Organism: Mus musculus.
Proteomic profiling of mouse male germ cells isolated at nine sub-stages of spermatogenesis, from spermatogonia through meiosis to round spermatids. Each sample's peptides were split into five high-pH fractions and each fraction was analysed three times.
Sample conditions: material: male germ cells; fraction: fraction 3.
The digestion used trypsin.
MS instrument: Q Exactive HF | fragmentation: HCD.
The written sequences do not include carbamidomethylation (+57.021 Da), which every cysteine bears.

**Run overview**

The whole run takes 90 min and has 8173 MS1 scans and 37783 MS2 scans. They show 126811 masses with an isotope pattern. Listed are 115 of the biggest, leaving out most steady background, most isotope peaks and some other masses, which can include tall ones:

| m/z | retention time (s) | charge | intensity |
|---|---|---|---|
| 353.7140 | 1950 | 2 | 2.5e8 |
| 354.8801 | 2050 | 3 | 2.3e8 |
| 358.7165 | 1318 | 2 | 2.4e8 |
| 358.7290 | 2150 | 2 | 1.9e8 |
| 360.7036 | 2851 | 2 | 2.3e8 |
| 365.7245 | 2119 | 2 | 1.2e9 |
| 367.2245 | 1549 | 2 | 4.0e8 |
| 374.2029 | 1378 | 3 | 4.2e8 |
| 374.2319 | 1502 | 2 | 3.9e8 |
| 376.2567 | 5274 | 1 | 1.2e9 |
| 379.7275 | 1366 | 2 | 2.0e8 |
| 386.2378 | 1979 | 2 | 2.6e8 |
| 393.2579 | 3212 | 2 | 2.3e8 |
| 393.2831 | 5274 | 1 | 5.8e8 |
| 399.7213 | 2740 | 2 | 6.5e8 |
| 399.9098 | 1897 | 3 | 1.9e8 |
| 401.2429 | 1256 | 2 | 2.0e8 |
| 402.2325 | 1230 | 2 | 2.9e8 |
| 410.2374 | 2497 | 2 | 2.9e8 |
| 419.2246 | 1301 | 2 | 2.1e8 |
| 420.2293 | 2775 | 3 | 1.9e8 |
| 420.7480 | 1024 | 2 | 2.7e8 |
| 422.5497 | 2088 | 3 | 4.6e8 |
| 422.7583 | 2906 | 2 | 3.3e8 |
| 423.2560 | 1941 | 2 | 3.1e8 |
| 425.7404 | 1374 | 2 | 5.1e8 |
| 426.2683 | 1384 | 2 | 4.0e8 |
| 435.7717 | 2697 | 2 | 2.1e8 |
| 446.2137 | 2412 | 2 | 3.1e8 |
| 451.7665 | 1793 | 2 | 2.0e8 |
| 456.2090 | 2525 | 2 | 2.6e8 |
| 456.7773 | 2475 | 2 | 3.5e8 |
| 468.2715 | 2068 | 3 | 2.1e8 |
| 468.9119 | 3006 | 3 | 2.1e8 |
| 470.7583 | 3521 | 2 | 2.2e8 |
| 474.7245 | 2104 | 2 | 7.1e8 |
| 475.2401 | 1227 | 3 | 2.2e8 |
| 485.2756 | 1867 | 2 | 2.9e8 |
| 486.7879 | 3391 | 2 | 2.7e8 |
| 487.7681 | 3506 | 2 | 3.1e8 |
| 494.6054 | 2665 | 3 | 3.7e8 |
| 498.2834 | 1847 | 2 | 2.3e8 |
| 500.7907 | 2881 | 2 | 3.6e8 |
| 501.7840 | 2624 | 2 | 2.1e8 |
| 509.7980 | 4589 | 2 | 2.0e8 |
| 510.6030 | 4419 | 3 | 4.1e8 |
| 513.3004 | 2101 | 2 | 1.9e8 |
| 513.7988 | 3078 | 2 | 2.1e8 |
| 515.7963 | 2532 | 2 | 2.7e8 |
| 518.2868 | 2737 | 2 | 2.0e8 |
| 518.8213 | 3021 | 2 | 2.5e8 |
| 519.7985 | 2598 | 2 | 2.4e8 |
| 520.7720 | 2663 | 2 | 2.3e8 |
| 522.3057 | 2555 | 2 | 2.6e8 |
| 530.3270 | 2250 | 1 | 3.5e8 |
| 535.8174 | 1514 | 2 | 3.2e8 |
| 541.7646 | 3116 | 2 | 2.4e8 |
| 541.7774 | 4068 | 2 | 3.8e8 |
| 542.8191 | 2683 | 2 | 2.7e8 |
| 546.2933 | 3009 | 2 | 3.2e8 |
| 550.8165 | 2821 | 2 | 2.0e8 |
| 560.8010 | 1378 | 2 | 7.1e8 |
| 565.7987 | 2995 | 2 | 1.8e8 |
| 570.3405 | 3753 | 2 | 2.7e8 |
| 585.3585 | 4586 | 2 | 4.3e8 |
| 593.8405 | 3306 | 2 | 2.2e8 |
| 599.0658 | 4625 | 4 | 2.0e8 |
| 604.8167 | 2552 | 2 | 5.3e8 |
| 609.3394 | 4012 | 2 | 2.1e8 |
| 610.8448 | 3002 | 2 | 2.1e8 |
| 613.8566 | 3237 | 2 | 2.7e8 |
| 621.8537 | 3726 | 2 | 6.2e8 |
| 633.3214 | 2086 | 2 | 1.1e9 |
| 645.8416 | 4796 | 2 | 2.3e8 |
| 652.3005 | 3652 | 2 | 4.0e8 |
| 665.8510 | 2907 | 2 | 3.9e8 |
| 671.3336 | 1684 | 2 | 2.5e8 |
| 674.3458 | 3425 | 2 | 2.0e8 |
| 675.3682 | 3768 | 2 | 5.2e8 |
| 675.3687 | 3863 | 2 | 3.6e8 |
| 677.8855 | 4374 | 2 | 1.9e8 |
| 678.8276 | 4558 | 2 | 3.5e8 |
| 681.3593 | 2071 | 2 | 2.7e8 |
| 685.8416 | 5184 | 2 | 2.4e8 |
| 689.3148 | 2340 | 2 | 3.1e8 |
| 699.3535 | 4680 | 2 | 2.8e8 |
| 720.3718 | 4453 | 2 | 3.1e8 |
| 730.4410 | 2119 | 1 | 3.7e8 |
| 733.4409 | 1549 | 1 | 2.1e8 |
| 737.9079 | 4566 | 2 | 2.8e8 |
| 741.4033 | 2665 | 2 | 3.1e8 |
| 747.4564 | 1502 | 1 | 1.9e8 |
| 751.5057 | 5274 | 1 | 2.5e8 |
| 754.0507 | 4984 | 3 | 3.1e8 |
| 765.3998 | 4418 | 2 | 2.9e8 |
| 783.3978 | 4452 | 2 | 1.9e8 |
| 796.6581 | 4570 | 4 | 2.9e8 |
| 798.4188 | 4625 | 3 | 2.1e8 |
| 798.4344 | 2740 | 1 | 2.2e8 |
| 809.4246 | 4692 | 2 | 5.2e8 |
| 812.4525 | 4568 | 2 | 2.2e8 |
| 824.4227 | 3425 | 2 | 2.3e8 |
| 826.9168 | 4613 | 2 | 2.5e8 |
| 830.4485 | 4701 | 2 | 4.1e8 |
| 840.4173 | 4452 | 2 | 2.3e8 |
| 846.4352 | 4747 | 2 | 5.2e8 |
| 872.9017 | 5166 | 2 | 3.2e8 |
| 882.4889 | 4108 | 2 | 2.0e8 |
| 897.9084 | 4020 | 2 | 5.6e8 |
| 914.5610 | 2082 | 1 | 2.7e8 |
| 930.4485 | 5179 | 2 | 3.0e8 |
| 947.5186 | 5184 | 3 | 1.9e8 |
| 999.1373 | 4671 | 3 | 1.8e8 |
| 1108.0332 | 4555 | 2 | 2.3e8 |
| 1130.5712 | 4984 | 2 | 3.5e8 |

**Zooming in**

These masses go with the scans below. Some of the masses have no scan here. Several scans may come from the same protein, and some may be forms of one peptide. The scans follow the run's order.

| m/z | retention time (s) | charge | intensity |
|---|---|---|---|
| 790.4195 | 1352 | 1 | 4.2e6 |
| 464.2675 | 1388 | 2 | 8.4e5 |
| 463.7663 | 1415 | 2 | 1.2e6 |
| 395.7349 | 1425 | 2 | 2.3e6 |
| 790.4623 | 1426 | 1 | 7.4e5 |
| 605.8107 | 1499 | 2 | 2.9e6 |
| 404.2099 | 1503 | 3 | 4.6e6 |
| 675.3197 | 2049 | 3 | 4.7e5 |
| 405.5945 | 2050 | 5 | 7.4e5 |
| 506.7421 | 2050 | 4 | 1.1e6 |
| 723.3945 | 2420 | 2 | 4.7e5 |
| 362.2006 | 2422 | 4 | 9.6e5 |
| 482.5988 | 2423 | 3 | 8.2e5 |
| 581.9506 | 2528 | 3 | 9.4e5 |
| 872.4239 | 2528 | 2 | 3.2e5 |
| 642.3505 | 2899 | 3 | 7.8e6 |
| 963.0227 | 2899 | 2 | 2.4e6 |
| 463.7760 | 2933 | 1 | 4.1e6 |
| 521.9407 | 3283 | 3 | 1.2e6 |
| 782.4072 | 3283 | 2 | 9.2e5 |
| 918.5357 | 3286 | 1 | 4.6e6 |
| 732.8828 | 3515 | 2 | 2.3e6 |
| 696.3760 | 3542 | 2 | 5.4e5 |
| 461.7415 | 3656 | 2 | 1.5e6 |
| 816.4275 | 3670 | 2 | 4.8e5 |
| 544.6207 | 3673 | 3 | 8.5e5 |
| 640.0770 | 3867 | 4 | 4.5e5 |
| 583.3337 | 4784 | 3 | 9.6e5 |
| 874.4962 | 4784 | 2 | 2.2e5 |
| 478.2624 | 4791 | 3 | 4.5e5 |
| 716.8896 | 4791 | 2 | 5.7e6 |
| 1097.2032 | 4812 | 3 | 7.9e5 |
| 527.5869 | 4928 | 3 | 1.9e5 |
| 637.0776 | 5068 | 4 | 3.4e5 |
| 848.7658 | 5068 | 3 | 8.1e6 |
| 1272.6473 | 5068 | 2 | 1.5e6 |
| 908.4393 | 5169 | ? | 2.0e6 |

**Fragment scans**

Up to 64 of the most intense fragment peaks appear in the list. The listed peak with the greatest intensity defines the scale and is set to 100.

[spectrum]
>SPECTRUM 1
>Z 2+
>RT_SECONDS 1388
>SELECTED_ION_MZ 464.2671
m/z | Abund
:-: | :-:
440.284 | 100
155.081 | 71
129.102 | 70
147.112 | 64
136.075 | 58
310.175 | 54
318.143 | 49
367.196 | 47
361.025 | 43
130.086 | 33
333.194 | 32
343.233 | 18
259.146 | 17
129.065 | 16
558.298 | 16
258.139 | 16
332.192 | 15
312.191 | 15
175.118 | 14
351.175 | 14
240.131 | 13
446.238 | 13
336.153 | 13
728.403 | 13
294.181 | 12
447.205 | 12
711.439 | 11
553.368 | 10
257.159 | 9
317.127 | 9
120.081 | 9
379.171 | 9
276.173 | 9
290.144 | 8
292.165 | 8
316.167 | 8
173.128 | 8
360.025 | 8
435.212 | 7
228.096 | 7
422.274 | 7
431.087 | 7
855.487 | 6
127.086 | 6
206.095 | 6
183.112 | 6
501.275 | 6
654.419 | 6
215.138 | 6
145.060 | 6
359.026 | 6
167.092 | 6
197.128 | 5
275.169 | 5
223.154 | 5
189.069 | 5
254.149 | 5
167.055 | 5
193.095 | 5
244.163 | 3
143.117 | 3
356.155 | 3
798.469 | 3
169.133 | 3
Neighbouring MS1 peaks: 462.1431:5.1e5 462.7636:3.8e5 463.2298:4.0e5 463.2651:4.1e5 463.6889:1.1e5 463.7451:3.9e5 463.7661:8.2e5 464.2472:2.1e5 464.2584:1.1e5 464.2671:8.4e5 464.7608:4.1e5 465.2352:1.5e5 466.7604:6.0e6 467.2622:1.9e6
Proposed peptide: AGSGTLPPVK isolated at M+1
Certainty: secure, 99%
Also possible: none found
Source protein: Brefeldin A-inhibited guanine nucleotide-exchange protein 1 (Arfgef1, G3X9K3)
Peak annotations: y1 147.112, y3 343.233, y4 440.284, y5 553.368, y6 654.419, y7 711.439, y8 798.469, y9 855.487, b2 129.065, y1-H2O 129.102, y1-NH3 130.086, y4-H2O 422.274, b5-H2O 356.155, int(PPV) 294.181, int(TLP) 312.191

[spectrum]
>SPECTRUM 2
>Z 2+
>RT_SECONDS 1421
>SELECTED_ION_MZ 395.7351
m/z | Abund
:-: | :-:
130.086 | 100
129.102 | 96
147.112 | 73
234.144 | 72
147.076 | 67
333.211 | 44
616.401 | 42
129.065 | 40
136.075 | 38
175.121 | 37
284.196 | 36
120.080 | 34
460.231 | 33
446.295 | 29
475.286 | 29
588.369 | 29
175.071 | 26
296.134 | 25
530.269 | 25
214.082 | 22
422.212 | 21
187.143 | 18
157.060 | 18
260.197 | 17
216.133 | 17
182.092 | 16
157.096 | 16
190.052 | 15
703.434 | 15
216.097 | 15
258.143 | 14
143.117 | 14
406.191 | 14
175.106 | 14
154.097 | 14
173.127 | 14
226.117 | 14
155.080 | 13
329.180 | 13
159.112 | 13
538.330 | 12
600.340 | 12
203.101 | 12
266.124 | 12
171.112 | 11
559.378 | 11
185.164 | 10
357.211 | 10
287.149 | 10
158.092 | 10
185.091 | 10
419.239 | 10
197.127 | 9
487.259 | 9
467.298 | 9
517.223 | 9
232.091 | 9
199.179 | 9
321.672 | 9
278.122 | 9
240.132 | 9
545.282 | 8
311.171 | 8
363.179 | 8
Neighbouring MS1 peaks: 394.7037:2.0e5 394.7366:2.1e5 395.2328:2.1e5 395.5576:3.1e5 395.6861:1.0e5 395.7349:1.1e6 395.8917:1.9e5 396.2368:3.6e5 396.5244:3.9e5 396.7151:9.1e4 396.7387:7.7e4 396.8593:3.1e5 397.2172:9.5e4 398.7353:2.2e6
Proposed peptide: SSGLIVSK
Certainty: secure, 99%
Also possible: none found
Source protein: Dipeptidyl peptidase 9 (Dpp9, Q8BVG4)
Peak annotations: y1 147.112, y2 234.144, y3 333.211, y4 446.295, y5 559.378, y6 616.401, y7 703.434, b2 175.071, b3 232.091, y1-H2O 129.102, y1-NH3 130.086, y2-H2O 216.133, b2-H2O 157.060, b3-H2O 214.082, a2 147.076, int(SGL-H2O) 240.132, int(SGL) 258.143, int(GLI) 284.196

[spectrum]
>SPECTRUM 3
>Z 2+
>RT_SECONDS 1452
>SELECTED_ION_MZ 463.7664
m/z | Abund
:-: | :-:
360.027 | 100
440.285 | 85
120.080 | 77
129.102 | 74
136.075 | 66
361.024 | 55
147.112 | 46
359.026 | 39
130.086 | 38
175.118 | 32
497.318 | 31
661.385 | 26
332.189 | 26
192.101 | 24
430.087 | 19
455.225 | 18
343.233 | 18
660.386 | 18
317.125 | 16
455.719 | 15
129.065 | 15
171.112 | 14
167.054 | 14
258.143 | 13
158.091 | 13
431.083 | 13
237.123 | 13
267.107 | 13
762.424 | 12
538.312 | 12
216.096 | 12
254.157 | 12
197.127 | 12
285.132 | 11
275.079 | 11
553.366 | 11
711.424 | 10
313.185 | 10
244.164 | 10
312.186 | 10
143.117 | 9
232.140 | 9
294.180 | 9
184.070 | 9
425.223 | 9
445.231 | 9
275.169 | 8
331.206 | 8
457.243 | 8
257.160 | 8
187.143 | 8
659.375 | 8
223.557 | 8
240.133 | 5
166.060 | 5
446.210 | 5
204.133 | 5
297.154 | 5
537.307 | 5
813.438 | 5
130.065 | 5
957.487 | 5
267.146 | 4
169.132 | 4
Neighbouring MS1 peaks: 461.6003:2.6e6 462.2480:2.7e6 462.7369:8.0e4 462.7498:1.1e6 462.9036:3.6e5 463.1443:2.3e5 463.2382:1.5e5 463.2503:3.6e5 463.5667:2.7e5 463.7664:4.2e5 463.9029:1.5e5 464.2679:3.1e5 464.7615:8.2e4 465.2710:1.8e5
Proposed peptide: AGSGTLPPVK
Certainty: secure, 99%
Also possible: none found
Source protein: Brefeldin A-inhibited guanine nucleotide-exchange protein 1 (Arfgef1, G3X9K3)
Peak annotations: y1 147.112, y3 343.233, y4 440.285, y5 553.366, b2 129.065, b3 216.096, y1-H2O 129.102, y1-NH3 130.086

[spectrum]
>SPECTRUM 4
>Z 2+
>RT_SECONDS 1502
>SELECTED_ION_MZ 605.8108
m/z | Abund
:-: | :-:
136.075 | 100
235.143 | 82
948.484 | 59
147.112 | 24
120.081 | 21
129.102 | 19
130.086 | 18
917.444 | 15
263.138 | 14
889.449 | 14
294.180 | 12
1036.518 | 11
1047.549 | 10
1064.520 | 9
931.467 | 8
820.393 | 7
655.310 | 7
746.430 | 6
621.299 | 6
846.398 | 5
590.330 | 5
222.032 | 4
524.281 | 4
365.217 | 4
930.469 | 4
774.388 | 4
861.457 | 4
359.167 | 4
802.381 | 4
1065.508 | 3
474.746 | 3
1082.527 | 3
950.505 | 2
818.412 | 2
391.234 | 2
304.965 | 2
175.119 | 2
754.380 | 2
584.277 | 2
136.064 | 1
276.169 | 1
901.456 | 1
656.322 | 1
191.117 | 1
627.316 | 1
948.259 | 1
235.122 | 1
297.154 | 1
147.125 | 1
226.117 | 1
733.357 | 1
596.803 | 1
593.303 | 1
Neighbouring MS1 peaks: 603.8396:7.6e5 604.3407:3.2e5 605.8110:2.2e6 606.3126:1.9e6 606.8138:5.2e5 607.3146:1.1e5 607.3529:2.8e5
Proposed peptide: YVSDRPQAFK
Certainty: secure, 99%
Also possible: none found
Source protein: Brefeldin A-inhibited guanine nucleotide-exchange protein 1 (Arfgef1, G3X9K3)
Peak annotations: y1 147.112, y2 294.180, y3 365.217, y5 590.330, y6 746.430, y7 861.457, y8 948.484, y8²⁺ 474.746, y9 1047.549, y9²⁺ 524.281, b2 263.138, b5 621.299, b7 846.398, b8 917.444, b9 1064.520, y1-H2O 129.102, y1-NH3 130.086, y2-H2O 276.169, y8-H2O 930.469, y8-NH3 931.467, a2 235.143, a5 593.303, a7 818.412, a8 889.449, a9 1036.518, prec-H2O²⁺ 596.803, int(PQ) 226.117, int(PQA) 297.154, int(SDR) 359.167, immonium F 120.081, immonium Y 136.075

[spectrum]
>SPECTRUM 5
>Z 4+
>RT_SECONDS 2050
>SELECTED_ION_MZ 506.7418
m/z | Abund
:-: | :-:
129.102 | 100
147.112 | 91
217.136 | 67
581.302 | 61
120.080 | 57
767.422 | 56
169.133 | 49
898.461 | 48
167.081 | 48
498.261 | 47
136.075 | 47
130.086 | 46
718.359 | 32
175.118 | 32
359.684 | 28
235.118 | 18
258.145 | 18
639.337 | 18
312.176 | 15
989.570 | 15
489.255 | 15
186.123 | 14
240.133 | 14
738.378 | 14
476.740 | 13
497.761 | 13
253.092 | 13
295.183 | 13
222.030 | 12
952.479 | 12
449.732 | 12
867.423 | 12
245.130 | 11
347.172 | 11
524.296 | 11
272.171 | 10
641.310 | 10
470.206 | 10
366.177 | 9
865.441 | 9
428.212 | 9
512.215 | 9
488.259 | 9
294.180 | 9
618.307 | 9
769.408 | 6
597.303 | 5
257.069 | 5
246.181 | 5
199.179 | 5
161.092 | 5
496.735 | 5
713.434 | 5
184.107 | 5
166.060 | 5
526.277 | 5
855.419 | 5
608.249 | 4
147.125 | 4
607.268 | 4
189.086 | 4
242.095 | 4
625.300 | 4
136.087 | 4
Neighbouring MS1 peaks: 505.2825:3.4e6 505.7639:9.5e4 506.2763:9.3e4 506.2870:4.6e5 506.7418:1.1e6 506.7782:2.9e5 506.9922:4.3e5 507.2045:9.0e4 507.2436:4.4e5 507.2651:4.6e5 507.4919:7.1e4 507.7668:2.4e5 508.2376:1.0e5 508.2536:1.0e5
Proposed peptide: QMLDHFQATPHHGVYSR
Certainty: probable, 90%
Also possible: none found
Source protein: Dipeptidyl peptidase 9 (Dpp9, Q8BVG4)
Peak annotations: y1 175.118, y5 581.302, y6 718.359, y6²⁺ 359.684, y7 855.419, y7²⁺ 428.212, y8 952.479, y8²⁺ 476.740, b2-H2O 242.095, b4-H2O 470.206, b5-H2O 607.268, b5-NH3 608.249, int(FQA) 347.172, int(LDH) 366.177, immonium F 120.080, immonium Y 136.075

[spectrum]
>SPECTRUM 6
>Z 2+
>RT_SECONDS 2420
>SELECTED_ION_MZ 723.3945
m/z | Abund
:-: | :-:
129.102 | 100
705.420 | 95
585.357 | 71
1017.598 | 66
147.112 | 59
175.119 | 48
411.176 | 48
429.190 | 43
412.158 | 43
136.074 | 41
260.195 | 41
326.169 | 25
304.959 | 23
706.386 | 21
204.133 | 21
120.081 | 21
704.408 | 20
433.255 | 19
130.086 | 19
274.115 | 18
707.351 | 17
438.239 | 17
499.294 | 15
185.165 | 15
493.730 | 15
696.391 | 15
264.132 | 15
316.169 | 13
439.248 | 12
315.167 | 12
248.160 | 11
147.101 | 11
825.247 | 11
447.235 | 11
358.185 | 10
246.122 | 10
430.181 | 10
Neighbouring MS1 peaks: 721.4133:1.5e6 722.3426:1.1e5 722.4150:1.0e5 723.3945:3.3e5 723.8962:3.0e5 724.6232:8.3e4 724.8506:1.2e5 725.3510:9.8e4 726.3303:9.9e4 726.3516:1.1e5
Proposed peptide: QYHPVVHPLDLK
Certainty: probable, 85%
Also possible: something unlisted (outside chance, 15%)
Source protein: Kinetochore-associated protein NSL1 homolog (Nsl1, Q8K305)
Peak annotations: y1 147.112, y2 260.195, y5 585.357, y9 1017.598, b3 429.190, y1-H2O 129.102, y1-NH3 130.086, y6-H2O 704.408, b2-H2O 274.115, b3-H2O 411.176, b3-NH3 412.158, b6-NH3 707.351, a2 264.132, int(PLD) 326.169, int(HPVV) 433.255, immonium Y 136.074

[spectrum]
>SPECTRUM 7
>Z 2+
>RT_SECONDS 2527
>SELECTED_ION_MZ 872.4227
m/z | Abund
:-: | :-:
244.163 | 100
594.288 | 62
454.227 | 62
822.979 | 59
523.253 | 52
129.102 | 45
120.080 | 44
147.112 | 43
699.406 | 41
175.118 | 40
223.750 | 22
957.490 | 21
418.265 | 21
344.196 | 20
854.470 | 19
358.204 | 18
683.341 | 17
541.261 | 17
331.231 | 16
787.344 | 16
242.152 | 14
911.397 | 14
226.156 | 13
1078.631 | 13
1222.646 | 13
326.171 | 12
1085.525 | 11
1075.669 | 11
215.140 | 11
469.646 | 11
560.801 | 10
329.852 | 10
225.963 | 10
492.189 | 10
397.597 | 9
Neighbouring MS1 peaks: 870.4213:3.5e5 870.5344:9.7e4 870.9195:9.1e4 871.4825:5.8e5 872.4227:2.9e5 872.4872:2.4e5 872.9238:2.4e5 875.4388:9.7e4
Proposed peptide: LTFCHQGSAGVLDNPK
Certainty: probable, 90%
Also possible: none found
Source protein: Dipeptidyl peptidase 9 (Dpp9, Q8BVG4)
Peak annotations: y1 147.112, y2 244.163, y3 358.204, y10 957.490, b2 215.140, b6 787.344, y1-H2O 129.102, b3-H2O 344.196, immonium F 120.080

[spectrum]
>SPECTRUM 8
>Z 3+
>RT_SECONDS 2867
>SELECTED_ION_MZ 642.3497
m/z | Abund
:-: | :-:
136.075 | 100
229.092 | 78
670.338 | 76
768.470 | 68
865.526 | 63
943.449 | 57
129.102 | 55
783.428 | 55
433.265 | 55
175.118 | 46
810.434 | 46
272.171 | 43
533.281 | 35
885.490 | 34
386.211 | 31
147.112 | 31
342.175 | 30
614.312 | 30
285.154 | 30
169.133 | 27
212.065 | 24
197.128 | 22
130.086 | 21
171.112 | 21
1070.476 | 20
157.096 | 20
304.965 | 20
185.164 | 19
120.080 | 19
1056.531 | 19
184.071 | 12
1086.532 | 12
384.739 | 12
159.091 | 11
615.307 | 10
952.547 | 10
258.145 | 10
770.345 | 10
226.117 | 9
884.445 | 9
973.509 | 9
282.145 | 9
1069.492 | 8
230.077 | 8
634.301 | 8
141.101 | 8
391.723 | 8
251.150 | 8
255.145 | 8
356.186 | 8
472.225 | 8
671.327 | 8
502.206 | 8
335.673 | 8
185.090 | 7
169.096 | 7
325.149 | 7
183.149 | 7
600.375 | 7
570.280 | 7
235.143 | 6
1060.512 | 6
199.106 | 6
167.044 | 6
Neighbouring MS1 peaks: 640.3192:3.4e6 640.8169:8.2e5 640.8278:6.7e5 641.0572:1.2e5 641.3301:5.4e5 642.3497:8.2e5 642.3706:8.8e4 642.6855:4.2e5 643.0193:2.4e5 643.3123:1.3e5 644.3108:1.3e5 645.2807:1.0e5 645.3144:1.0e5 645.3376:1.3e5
Proposed peptide: KLEEGGPVYSPPAQVVVR
Certainty: probable, 90%
Also possible: none found
Source protein: Mitochondrial proton/calcium exchanger protein (Letm1, Q9Z2I0)
Peak annotations: y1 175.118, y5 600.375, y7 768.470, y7²⁺ 384.739, y8 865.526, y8²⁺ 433.265, y9 952.547, b6 614.312, b7²⁺ 356.186, b8 810.434, int(SPP) 282.145, immonium Y 136.075

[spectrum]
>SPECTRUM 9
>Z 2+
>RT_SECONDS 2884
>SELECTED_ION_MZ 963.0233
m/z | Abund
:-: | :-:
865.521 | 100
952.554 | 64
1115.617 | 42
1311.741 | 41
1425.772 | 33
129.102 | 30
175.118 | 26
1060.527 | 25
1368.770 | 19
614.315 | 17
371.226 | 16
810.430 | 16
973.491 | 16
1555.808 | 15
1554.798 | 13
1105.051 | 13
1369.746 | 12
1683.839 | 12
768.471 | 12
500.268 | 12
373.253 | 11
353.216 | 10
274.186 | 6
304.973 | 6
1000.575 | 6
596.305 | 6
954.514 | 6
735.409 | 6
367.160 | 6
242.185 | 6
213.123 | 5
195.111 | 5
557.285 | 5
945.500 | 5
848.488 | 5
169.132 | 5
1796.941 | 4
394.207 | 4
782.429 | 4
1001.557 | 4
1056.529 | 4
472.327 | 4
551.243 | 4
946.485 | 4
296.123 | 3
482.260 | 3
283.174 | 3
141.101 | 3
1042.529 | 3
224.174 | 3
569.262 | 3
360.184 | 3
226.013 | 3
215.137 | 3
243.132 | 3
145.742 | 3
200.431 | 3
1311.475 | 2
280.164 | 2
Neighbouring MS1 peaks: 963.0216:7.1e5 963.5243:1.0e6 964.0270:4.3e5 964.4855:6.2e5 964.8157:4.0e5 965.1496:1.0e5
Same neutral mass as scan 8, in a different charge state and at about the same time. Recurring here: that scan's b6, b8, y1, y7, y8 and y9.
Proposed peptide: KLEEGGPVYSPPAQVVVR
Certainty: secure, 99%
Also possible: none found
Source protein: Mitochondrial proton/calcium exchanger protein (Letm1, Q9Z2I0)
Peak annotations: y1 175.118, y2 274.186, y3 373.253, y4 472.327, y7 768.471, y8 865.521, y9 952.554, y10 1115.617, y12 1311.741, y13 1368.770, y14 1425.772, y15 1554.798, y16 1683.839, y17 1796.941, b2 242.185, b3 371.226, b4 500.268, b5 557.285, b6 614.315, b8 810.430, b9 973.491, b10 1060.527, y8-NH3 848.488, b2-H2O 224.174, b3-H2O 353.216, b4-H2O 482.260, b6-H2O 596.305, b10-H2O 1042.529, a9 945.500, prec-NH3²⁺ 954.514, int(PP) 195.111, int(LE-CO) 215.137, int(LE) 243.132, int(PPAQ) 394.207, y15 M+1 1555.808

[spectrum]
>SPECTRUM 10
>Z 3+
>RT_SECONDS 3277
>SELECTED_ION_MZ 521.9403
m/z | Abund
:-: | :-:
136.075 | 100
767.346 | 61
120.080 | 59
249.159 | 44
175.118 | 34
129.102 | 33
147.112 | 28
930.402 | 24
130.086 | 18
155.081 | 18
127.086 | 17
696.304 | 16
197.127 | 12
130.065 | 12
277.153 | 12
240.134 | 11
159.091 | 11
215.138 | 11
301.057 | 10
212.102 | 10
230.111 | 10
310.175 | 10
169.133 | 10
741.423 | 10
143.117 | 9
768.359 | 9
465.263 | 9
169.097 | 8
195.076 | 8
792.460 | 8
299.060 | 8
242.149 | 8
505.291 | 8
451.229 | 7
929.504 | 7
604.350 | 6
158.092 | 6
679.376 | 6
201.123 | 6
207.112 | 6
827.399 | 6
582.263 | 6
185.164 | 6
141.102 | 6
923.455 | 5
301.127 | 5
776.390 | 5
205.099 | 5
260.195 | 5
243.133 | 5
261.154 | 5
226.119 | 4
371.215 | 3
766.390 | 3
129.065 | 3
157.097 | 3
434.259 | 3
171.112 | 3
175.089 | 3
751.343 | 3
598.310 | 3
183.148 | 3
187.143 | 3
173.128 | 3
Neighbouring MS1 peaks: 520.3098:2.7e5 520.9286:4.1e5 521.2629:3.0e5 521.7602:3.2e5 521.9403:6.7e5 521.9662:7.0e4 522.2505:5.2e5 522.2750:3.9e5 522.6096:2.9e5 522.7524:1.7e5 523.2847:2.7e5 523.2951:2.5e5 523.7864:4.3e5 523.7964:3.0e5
Proposed peptide: TQELYHLQLQYK
Certainty: secure, 99%
Also possible: none found
Source protein: Mitogen-activated protein kinase kinase kinase 15 (Map3k15, A2AQW0)
Peak annotations: y1 147.112, y2 310.175, y5 679.376, y6 792.460, y7²⁺ 465.263, b2 230.111, y1-H2O 129.102, y1-NH3 130.086, b2-H2O 212.102, immonium Y 136.075

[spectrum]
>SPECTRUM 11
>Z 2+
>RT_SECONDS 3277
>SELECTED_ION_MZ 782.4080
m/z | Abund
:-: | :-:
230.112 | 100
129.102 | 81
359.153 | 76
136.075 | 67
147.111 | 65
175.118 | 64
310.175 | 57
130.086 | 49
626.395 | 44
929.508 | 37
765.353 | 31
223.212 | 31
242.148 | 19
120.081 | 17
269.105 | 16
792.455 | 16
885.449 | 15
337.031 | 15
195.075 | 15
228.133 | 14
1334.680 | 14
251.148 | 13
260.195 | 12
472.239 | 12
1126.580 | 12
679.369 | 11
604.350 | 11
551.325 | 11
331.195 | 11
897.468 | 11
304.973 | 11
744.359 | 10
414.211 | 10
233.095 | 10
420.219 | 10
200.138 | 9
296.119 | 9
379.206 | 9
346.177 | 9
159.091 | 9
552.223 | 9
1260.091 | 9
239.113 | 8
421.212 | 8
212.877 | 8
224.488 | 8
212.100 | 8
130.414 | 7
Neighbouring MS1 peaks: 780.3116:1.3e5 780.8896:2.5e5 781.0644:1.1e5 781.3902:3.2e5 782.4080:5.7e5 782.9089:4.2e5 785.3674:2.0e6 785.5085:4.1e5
Same neutral mass as scan 10, at another charge and at about the same time. The peaks in common include scan 10's b2, y1, y2, y5 and y6.
Proposed peptide: TQELYHLQLQYK
Certainty: secure, 99%
Also possible: none found
Source protein: Mitogen-activated protein kinase kinase kinase 15 (Map3k15, A2AQW0)
Peak annotations: y1 147.111, y2 310.175, y4 551.325, y5 679.369, y6 792.455, y7 929.508, y10 1334.680, b2 230.112, b3 359.153, b4 472.239, b7 885.449, b9 1126.580, y1-H2O 129.102, y1-NH3 130.086, y3-H2O 420.219, y3-NH3 421.212, b2-H2O 212.100, int(LQ) 242.148, int(HL) 251.148, int(HLQ) 379.206, int(LYH) 414.211, immonium Y 136.075

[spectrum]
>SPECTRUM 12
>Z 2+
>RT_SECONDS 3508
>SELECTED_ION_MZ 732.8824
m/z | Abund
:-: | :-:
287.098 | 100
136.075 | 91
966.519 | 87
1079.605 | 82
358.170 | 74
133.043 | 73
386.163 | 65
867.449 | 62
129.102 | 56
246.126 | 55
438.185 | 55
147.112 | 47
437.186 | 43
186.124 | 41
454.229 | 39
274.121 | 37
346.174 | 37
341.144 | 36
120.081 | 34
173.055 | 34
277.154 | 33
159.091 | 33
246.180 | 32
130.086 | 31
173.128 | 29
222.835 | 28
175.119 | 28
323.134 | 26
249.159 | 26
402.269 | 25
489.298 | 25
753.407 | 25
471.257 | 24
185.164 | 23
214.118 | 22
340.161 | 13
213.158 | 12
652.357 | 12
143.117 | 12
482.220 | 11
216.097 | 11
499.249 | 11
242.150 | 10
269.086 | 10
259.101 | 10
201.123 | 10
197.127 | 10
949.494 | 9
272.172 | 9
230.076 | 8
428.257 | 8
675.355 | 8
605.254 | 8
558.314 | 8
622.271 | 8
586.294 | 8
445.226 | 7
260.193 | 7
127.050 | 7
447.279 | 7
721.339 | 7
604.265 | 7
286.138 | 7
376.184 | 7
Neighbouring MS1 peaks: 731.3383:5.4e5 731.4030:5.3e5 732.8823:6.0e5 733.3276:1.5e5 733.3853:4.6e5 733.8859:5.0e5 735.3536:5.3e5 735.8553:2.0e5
Proposed peptide: GDNVLVNTYSGVVK
Certainty: secure, 99%
Also possible: none found
Source protein: Mitogen-activated protein kinase kinase kinase 15 (Map3k15, A2AQW0)
Peak annotations: y1 147.112, y2 246.180, y4 402.269, y5 489.298, y6 652.357, y7 753.407, y8 867.449, y9 966.519, y10 1079.605, b2 173.055, b3 287.098, b4 386.163, b5 499.249, y1-H2O 129.102, y1-NH3 130.086, y9-NH3 949.494, b3-H2O 269.086, b5-NH3 482.220, a3 259.101, a4 358.170, a5 471.257, int(VL-CO) 185.164, int(NV-CO) 186.124, int(VL) 213.158, int(NV) 214.118, int(NT) 216.097, int(DN) 230.076, immonium Y 136.075

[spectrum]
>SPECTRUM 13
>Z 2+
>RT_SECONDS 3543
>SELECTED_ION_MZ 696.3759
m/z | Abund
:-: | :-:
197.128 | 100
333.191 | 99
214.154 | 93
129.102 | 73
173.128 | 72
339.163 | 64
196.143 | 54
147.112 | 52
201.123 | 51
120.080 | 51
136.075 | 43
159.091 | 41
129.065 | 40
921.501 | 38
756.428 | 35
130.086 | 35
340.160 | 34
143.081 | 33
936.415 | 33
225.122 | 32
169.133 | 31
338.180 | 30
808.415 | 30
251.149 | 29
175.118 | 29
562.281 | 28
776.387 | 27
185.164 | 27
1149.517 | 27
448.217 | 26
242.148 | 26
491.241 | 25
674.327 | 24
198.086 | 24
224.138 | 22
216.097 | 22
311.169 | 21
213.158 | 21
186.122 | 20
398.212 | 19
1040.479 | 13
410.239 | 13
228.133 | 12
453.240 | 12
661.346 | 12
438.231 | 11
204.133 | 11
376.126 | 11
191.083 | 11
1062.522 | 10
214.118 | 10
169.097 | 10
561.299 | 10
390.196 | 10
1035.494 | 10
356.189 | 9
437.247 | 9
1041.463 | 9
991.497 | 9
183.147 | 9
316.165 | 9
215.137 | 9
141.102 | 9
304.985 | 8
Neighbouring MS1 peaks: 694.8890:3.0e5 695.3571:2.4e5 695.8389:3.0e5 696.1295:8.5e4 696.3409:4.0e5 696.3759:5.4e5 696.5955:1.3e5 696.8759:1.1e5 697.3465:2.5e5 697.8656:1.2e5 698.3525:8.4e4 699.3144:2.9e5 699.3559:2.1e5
Proposed peptide: AAQSIIFVATGEGK
Certainty: secure, 99%
Also possible: none found
Source protein: 6-phosphogluconolactonase (Pgls, Q9CQ60)
Peak annotations: y1 147.112, y2 204.133, y4 390.196, y5 491.241, y6 562.281, y7 661.346, y8 808.415, y9 921.501, b2 143.081, y1-H2O 129.102, y1-NH3 130.086, y2-H2O 186.122, b4-H2O 340.160, b5-H2O 453.240, immonium F 120.080

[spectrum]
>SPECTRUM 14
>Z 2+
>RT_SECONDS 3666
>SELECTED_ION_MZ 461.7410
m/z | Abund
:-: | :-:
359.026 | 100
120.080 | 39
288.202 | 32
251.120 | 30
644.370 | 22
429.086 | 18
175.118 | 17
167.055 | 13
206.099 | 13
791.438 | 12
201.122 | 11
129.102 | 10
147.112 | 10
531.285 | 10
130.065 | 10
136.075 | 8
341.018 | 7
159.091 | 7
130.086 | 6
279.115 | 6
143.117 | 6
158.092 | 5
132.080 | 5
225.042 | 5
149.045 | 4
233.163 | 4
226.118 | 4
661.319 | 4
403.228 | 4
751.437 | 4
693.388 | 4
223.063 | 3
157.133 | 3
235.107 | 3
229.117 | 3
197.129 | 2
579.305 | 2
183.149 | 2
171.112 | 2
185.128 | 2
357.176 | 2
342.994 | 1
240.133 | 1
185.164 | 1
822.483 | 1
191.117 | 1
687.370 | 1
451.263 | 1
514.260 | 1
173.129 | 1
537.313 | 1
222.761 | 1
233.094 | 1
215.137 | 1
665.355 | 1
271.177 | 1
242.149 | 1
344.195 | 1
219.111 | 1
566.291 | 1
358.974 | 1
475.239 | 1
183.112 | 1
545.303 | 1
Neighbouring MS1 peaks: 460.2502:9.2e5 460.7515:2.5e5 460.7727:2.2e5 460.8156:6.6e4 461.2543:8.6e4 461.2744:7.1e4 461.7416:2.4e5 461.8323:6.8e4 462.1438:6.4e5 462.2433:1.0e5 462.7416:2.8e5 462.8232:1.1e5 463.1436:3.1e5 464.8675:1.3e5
Proposed peptide: MFLQDLR
Certainty: secure, 99%
Also possible: none found
Source protein: Zinc finger CCCH-type antiviral protein 1-like (Zc3hav1l, Q8BFR1)
Peak annotations: y1 175.118, y2 288.202, y3 403.228, y4 531.285, y5 644.370, y6 791.438, b2 279.115, y1-NH3 158.092, y2-NH3 271.177, y4-NH3 514.260, a2 251.120, int(LQD) 357.176, immonium F 120.080

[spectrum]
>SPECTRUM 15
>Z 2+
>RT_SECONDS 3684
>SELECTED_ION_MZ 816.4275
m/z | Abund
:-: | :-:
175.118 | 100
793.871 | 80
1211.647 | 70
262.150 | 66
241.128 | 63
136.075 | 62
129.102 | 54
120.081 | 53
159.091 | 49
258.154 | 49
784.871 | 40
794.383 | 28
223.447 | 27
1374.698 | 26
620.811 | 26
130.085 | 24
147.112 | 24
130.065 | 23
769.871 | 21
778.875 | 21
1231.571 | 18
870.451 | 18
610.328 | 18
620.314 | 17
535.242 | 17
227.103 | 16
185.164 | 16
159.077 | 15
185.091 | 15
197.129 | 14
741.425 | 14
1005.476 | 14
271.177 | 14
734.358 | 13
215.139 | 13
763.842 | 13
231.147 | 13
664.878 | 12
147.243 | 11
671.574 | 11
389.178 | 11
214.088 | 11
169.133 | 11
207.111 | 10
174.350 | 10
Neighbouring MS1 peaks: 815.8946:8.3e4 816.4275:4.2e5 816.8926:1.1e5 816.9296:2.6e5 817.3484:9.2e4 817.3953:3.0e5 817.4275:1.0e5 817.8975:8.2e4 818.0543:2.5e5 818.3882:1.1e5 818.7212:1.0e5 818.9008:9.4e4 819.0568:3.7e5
Proposed peptide: TRYPMLENPEILR
Certainty: secure, 99%
Also possible: none found
Source protein: Cyclin-H (Ccnh, Q61458)
Peak annotations: y1 175.118, y6 741.425, y7 870.451, y10 1211.647, y11 1374.698, b2 258.154, b8 1005.476, b10 1231.571, y2-NH3 271.177, b2-NH3 241.128, immonium Y 136.075

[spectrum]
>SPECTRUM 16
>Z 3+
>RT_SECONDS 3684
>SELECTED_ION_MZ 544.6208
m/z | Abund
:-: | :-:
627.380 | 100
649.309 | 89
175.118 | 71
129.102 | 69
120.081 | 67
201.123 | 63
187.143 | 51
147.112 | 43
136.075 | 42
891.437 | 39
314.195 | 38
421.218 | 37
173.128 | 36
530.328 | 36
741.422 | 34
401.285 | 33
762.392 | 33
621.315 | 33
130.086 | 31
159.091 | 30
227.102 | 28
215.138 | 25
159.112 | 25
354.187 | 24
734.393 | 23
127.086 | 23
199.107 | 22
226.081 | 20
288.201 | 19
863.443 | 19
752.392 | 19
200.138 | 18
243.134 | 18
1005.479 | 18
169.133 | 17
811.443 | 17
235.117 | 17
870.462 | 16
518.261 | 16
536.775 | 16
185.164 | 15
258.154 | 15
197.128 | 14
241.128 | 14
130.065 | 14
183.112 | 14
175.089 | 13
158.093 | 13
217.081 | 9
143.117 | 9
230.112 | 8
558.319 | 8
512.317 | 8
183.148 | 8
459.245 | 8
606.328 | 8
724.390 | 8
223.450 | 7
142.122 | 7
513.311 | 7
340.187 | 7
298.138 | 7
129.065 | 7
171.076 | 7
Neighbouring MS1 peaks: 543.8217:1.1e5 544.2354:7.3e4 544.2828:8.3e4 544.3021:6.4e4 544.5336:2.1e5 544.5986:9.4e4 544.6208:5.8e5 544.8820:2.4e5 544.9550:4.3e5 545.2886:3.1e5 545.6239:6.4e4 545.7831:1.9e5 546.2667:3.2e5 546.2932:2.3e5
Same neutral mass as scan 15, at another charge and at about the same time. Shared peaks include scan 15's b2, b8, y1, y6 and y7.
Proposed peptide: TRYPMLENPEILR
Certainty: secure, 99%
Also possible: none found
Source protein: Cyclin-H (Ccnh, Q61458)
Peak annotations: y1 175.118, y2 288.201, y3 401.285, y4 530.328, y5 627.380, y5²⁺ 314.195, y6 741.422, y7 870.462, y10²⁺ 606.328, b2 258.154, b3 421.218, b5 649.309, b6 762.392, b7 891.437, b8 1005.479, y1-NH3 158.093, y4-H2O 512.317, y6-NH3 724.390, b2-NH3 241.128, a5 621.315, a7 863.443, int(PE-CO) 199.107, int(LE-CO) 215.138, int(PE) 227.102, int(LE) 243.134, int(PEI) 340.187, immonium Y 136.075

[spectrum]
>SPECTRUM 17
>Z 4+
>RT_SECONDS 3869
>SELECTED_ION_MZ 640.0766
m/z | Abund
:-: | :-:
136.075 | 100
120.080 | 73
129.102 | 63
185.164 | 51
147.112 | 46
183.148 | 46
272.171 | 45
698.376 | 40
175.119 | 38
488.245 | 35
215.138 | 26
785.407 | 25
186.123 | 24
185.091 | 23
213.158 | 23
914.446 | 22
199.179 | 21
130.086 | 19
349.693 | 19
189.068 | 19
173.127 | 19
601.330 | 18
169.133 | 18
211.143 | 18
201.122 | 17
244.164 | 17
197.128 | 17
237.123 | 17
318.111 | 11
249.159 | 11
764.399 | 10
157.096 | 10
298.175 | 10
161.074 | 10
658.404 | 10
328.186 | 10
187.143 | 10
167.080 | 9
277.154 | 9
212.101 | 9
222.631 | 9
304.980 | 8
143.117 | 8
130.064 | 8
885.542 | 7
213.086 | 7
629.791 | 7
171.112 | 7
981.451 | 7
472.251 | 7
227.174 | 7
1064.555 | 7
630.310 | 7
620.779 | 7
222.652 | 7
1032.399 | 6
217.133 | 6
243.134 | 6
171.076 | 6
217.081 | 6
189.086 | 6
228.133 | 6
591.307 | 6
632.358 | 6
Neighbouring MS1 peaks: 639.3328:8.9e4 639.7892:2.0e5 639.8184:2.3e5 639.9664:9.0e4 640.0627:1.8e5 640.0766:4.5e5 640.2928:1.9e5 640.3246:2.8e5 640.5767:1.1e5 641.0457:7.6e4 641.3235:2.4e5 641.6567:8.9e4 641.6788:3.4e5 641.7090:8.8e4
Proposed peptide: VIDPVTGKPCAGTAYLESPLSEPR
Certainty: probable, 90%
Also possible: none found
Source protein: Small ribosomal subunit protein uS17m (Mrps17, Q9CQE3)
Peak annotations: y1 175.119, y2 272.171, y4 488.245, y5 601.330, y6 698.376, y6²⁺ 349.693, y7 785.407, y8 914.446, b2 213.158, b3 328.186, a2 185.164, int(PVT) 298.175, immonium Y 136.075

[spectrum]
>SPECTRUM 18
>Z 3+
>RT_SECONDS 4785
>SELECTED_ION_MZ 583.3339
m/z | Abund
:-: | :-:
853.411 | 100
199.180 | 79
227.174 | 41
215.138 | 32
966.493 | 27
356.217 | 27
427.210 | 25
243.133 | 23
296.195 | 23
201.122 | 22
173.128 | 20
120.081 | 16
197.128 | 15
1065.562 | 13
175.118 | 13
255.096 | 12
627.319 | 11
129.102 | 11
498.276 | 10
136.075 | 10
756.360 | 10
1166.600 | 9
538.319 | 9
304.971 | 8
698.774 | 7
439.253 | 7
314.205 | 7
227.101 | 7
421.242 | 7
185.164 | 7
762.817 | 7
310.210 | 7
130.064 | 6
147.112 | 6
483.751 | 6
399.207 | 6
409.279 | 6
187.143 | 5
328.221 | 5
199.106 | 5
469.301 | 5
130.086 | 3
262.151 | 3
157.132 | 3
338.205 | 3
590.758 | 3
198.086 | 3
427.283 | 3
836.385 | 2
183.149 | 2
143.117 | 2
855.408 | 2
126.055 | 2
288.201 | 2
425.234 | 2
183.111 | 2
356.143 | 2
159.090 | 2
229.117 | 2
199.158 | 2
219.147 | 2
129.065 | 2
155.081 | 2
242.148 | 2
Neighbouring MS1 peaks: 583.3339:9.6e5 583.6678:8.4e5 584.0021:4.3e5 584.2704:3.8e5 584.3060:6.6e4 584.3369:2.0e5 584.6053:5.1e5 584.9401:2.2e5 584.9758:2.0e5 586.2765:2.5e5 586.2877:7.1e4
Proposed peptide: LLEILTVLPEEVHSR
Certainty: secure, 99%
Also possible: none found
Source protein: Transportin-3 (Tnpo3, Q6P2B1)
Peak annotations: y1 175.118, y2 262.151, y3 399.207, y4 498.276, y5 627.319, y6 756.360, y7 853.411, y7²⁺ 427.210, y8 966.493, y8²⁺ 483.751, y9 1065.562, y10 1166.600, b2 227.174, b3 356.217, b4 469.301, y7-NH3 836.385, b3-H2O 338.205, a2 199.180, a3 328.221, int(TV-CO) 173.128, int(TV-H2O) 183.111, int(LT-CO) 187.143, int(LT-H2O) 197.128, int(PE-CO) 199.106, int(TV) 201.122, int(LT) 215.138, int(PE) 227.101, int(EV) 229.117, int(LE) 243.133, int(LTV-H2O) 296.195, int(VLP) 310.210, int(LTV) 314.205, int(PEE) 356.143, int(VLPE) 439.253

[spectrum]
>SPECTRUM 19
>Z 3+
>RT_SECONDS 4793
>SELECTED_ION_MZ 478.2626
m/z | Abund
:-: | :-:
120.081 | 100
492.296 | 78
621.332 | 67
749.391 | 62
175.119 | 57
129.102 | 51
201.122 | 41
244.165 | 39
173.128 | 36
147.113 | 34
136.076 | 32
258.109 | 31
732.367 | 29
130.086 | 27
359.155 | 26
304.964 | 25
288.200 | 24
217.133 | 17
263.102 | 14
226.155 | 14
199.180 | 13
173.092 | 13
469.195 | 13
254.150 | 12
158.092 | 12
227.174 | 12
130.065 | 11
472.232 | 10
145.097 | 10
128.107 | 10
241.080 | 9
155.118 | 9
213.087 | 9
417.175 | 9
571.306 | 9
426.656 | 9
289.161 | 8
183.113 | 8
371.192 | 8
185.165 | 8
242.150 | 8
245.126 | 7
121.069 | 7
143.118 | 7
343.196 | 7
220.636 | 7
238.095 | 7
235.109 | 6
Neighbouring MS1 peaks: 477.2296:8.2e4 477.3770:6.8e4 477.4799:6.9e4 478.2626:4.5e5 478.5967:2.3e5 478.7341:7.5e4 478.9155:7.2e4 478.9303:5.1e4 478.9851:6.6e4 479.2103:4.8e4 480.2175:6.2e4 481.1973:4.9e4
Proposed peptide: VTAADLLQEGFLR
Certainty: secure, 99%
Also possible: none found
Source protein: Mitogen-activated protein kinase kinase kinase 15 (Map3k15, A2AQW0)
Peak annotations: y1 175.119, y2 288.200, y4 492.296, y5 621.332, y6 749.391, b2 201.122, b4 343.196, b6 571.306, y1-NH3 158.092, y6-NH3 732.367, b2-H2O 183.113, b3-H2O 254.150, a2 173.128, a3 244.165, int(TA-CO) 145.097, int(TA) 173.092, int(LL-CO) 199.180, int(LL) 227.174, int(LQ) 242.150, int(QE) 258.109, int(TAAD) 359.155, int(LQE) 371.192, immonium F 120.081

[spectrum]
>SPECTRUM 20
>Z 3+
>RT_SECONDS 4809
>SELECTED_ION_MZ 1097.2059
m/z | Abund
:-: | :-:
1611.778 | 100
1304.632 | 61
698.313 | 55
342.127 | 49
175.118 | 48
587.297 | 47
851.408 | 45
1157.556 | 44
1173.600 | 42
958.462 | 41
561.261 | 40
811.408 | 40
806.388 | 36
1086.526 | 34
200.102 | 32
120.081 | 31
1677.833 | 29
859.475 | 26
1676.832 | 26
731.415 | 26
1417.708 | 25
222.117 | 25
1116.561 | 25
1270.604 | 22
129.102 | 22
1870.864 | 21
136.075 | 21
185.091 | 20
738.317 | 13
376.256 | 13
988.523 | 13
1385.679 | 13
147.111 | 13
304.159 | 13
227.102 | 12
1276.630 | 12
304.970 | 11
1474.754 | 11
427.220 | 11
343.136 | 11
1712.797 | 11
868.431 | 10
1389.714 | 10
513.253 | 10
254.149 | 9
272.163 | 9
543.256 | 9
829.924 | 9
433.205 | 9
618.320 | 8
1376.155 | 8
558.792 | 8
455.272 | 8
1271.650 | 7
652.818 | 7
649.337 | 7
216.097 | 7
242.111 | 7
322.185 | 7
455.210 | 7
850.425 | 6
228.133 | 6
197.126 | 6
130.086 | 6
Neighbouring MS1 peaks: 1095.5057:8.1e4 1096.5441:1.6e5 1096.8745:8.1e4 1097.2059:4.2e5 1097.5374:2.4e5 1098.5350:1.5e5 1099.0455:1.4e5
Proposed peptide: RGIQYLQEQGMLGTTPEDIAQFLHQEER isolated at M+2
Certainty: secure, 99%
Also possible: none found
Source protein: Brefeldin A-inhibited guanine nucleotide-exchange protein 1 (Arfgef1, G3X9K3)
Peak annotations: y1 175.118, y2 304.159, y3 433.205, y4 561.261, y5 698.313, y6 811.408, y7 958.462, y8 1086.526, y9 1157.556, y11 1385.679, y13 1611.778, y13²⁺ 806.388, y14 1712.797, y16 1870.864, b4 455.272, b5 618.320, b6 731.415, b7 859.475, b8 988.523, b9 1116.561, b9²⁺ 558.792, b10 1173.600, b10²⁺ 587.297, b11 1304.632, b11²⁺ 652.818, b12 1417.708, b13 1474.754, b15 1676.832, y4-H2O 543.256, y22-NH3²⁺ 1270.604, b15-H2O²⁺ 829.924, a12 1389.714, int(AQ) 200.102, int(PE) 227.102, int(PED) 342.127, int(PEDI) 455.210, immonium F 120.081, immonium Y 136.075, b15 M+1 1677.833

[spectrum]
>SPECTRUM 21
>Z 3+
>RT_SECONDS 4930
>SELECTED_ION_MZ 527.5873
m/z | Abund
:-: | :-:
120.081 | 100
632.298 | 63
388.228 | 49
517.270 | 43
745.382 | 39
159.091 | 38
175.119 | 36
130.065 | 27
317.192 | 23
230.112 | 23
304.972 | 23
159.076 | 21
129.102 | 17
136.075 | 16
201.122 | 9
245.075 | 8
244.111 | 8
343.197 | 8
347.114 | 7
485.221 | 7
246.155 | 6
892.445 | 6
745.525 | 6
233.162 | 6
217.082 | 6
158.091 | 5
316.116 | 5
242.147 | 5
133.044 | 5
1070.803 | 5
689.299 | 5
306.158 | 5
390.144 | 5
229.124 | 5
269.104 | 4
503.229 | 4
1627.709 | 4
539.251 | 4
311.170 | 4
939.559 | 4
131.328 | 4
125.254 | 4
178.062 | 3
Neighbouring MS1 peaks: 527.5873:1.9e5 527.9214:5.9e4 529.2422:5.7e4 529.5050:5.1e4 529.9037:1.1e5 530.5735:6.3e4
Proposed peptide: TGALCWFLDEAAAR
Certainty: secure, 99%
Also possible: none found
Source protein: 6-phosphogluconolactonase (Pgls, Q9CQ60)
Peak annotations: y1 175.119, y2 246.155, y3 317.192, y4 388.228, y5 517.270, y6 632.298, y7 745.382, y8 892.445, b2 159.076, b3 230.112, b4 343.197, b5 503.229, b6 689.299, y1-NH3 158.091, y2-NH3 229.124, b5-H2O 485.221, int(DE-CO) 217.082, int(GAL) 242.147, int(DE) 245.075, int(CW) 347.114, immonium F 120.081, immonium W 159.091

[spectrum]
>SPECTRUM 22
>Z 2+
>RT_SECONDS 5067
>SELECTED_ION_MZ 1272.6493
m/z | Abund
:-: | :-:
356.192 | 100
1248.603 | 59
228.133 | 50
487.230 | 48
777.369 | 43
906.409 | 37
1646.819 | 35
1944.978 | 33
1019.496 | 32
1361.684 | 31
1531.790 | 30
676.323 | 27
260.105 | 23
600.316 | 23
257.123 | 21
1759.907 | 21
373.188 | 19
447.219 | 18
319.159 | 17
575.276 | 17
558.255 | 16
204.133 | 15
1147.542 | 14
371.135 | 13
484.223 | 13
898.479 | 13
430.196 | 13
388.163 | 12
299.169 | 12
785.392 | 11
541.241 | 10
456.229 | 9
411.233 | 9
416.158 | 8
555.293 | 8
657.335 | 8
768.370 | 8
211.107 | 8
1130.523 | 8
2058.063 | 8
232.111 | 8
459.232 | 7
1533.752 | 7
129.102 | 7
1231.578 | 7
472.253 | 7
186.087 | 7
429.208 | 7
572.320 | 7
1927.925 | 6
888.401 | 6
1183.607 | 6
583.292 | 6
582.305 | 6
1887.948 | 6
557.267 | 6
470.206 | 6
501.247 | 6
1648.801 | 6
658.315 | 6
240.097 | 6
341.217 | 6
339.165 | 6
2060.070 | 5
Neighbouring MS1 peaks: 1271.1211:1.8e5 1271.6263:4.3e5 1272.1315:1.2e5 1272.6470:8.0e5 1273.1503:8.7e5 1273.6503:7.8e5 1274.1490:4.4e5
Proposed peptide: VQQMIGQIDGLITQLETTQQDGK
Certainty: secure, 99%
Also possible: none found
Source protein: Mitochondrial proton/calcium exchanger protein (Letm1, Q9Z2I0)
Peak annotations: y2 204.133, y3 319.159, y4 447.219, y5 575.276, y6 676.323, y7 777.369, y8 906.409, y9 1019.496, y10 1147.542, y11 1248.603, y12 1361.684, y14 1531.790, y15 1646.819, y16 1759.907, y17 1887.948, y18 1944.978, y19 2058.063, b2 228.133, b3 356.192, b4 487.230, b5 600.316, b6 657.335, b7 785.392, b8 898.479, b11 1183.607, y1-H2O 129.102, y4-H2O 429.208, y4-NH3 430.196, y5-H2O 557.267, y5-NH3 558.255, y6-H2O 658.315, y8-H2O 888.401, y10-NH3 1130.523, y11-NH3 1231.578, b2-NH3 211.107, b3-NH3 339.165, b4-NH3 470.206, b5-H2O 582.305, b5-NH3 583.292, b7-NH3 768.370, a5 572.320, int(GQ) 186.087, int(QM-CO) 232.111, int(QQ) 257.123, int(QM) 260.105, int(IGQ) 299.169, int(QMI) 373.188, int(QQM) 388.163, int(QQMI) 501.247

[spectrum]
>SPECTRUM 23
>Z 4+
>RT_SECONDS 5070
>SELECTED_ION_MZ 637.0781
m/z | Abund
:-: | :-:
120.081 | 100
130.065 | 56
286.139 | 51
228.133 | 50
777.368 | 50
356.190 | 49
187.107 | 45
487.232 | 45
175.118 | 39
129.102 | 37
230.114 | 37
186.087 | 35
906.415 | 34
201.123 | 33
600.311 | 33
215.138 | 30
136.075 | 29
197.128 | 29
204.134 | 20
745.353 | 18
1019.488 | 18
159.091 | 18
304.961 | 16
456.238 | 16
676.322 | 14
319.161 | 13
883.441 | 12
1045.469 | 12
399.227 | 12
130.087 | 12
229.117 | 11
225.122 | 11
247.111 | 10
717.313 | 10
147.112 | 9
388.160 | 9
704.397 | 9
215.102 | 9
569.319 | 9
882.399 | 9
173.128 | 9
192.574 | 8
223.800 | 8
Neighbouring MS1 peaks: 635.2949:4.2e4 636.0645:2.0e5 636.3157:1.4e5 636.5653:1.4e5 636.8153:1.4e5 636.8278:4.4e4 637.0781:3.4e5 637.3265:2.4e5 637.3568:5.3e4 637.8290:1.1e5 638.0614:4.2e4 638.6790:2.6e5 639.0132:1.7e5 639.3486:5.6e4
Proposed peptide: VQQMIGQIDGLITQLETTQQDGK isolated at M+1
Certainty: secure, 99%
Also possible: none found
Source protein: Mitochondrial proton/calcium exchanger protein (Letm1, Q9Z2I0)
Peak annotations: y1 147.112, y2 204.134, y3 319.161, y6 676.322, y7 777.368, y8 906.415, y9 1019.488, b2 228.133, b3 356.190, b4 487.232, b5 600.311, y1-H2O 129.102, y1-NH3 130.087, y2-NH3 187.107, int(IDG) 286.139, int(QQM) 388.160

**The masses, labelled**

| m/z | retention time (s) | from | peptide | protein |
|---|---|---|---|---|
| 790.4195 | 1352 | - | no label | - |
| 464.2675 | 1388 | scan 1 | AGSGTLPPVK isolated at M+1 | Arfgef1 |
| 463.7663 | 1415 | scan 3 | AGSGTLPPVK | Arfgef1 |
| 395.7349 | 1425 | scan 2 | SSGLIVSK | Dpp9 |
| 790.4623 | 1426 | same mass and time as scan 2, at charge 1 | SSGLIVSK | Dpp9 |
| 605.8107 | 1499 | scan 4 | YVSDRPQAFK | Arfgef1 |
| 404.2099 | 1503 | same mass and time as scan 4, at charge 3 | YVSDRPQAFK | Arfgef1 |
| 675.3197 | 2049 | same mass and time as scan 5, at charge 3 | QMLDHFQATPHHGVYSR | Dpp9 |
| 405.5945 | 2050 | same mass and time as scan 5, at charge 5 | QMLDHFQATPHHGVYSR | Dpp9 |
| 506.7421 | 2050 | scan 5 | QMLDHFQATPHHGVYSR | Dpp9 |
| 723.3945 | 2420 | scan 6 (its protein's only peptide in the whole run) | QYHPVVHPLDLK | Nsl1 (rests on one peptide) |
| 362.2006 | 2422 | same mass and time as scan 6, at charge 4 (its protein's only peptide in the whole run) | QYHPVVHPLDLK | Nsl1 (rests on one peptide) |
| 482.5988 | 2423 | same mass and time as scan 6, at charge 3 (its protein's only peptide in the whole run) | QYHPVVHPLDLK | Nsl1 (rests on one peptide) |
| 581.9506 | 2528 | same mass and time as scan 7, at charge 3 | LTFCHQGSAGVLDNPK | Dpp9 |
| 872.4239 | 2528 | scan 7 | LTFCHQGSAGVLDNPK | Dpp9 |
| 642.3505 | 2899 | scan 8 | KLEEGGPVYSPPAQVVVR | Letm1 |
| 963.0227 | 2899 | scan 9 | KLEEGGPVYSPPAQVVVR | Letm1 |
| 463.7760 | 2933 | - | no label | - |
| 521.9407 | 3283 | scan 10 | TQELYHLQLQYK | Map3k15 |
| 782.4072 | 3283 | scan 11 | TQELYHLQLQYK | Map3k15 |
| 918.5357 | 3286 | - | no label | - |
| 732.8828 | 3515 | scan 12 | GDNVLVNTYSGVVK | Map3k15 |
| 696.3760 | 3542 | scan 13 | AAQSIIFVATGEGK | Pgls |
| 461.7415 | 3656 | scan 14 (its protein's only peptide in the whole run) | MFLQDLR | Zc3hav1l (rests on one peptide) |
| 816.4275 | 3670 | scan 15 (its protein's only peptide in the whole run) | TRYPMLENPEILR | Ccnh (rests on one peptide) |
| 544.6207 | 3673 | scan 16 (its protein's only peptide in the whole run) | TRYPMLENPEILR | Ccnh (rests on one peptide) |
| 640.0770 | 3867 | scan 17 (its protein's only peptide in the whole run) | VIDPVTGKPCAGTAYLESPLSEPR | Mrps17 (rests on one peptide) |
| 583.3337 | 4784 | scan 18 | LLEILTVLPEEVHSR | Tnpo3 |
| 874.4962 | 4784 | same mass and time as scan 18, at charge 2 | LLEILTVLPEEVHSR | Tnpo3 |
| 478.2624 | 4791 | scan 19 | VTAADLLQEGFLR | Map3k15 |
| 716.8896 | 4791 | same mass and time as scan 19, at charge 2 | VTAADLLQEGFLR | Map3k15 |
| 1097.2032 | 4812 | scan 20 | RGIQYLQEQGMLGTTPEDIAQFLHQEER isolated at M+2 | Arfgef1 |
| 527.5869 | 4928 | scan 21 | TGALCWFLDEAAAR | Pgls |
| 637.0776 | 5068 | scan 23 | VQQMIGQIDGLITQLETTQQDGK isolated at M+1 | Letm1 |
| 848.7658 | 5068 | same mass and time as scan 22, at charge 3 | VQQMIGQIDGLITQLETTQQDGK | Letm1 |
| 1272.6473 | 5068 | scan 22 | VQQMIGQIDGLITQLETTQQDGK | Letm1 |
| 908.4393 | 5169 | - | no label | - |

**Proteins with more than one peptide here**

- Scans 1, 3, 4 and 20: 3 peptides of Brefeldin A-inhibited guanine nucleotide-exchange protein 1 (Arfgef1, G3X9K3). These scans cover residues 60-69, 712-739 and 1350-1359 of its 1846 residues.
- Scans 2, 5 and 7: 3 peptides of Dipeptidyl peptidase 9 (Dpp9, Q8BVG4). These scans cover residues 43-50, 106-122 and 221-236 of its 862 residues.
- Scans 8, 9, 22 and 23: 2 peptides of Mitochondrial proton/calcium exchanger protein (Letm1, Q9Z2I0). These scans cover residues 132-149 and 611-633 of its 738 residues.
- Scans 10, 11, 12 and 19: 3 peptides of Mitogen-activated protein kinase kinase kinase 15 (Map3k15, A2AQW0). These scans cover residues 780-793, 901-913 and 1235-1246 of its 1331 residues.
- Scans 13 and 21: 2 peptides of 6-phosphogluconolactonase (Pgls, Q9CQ60). These scans cover residues 195-208 and 232-245 of its 257 residues.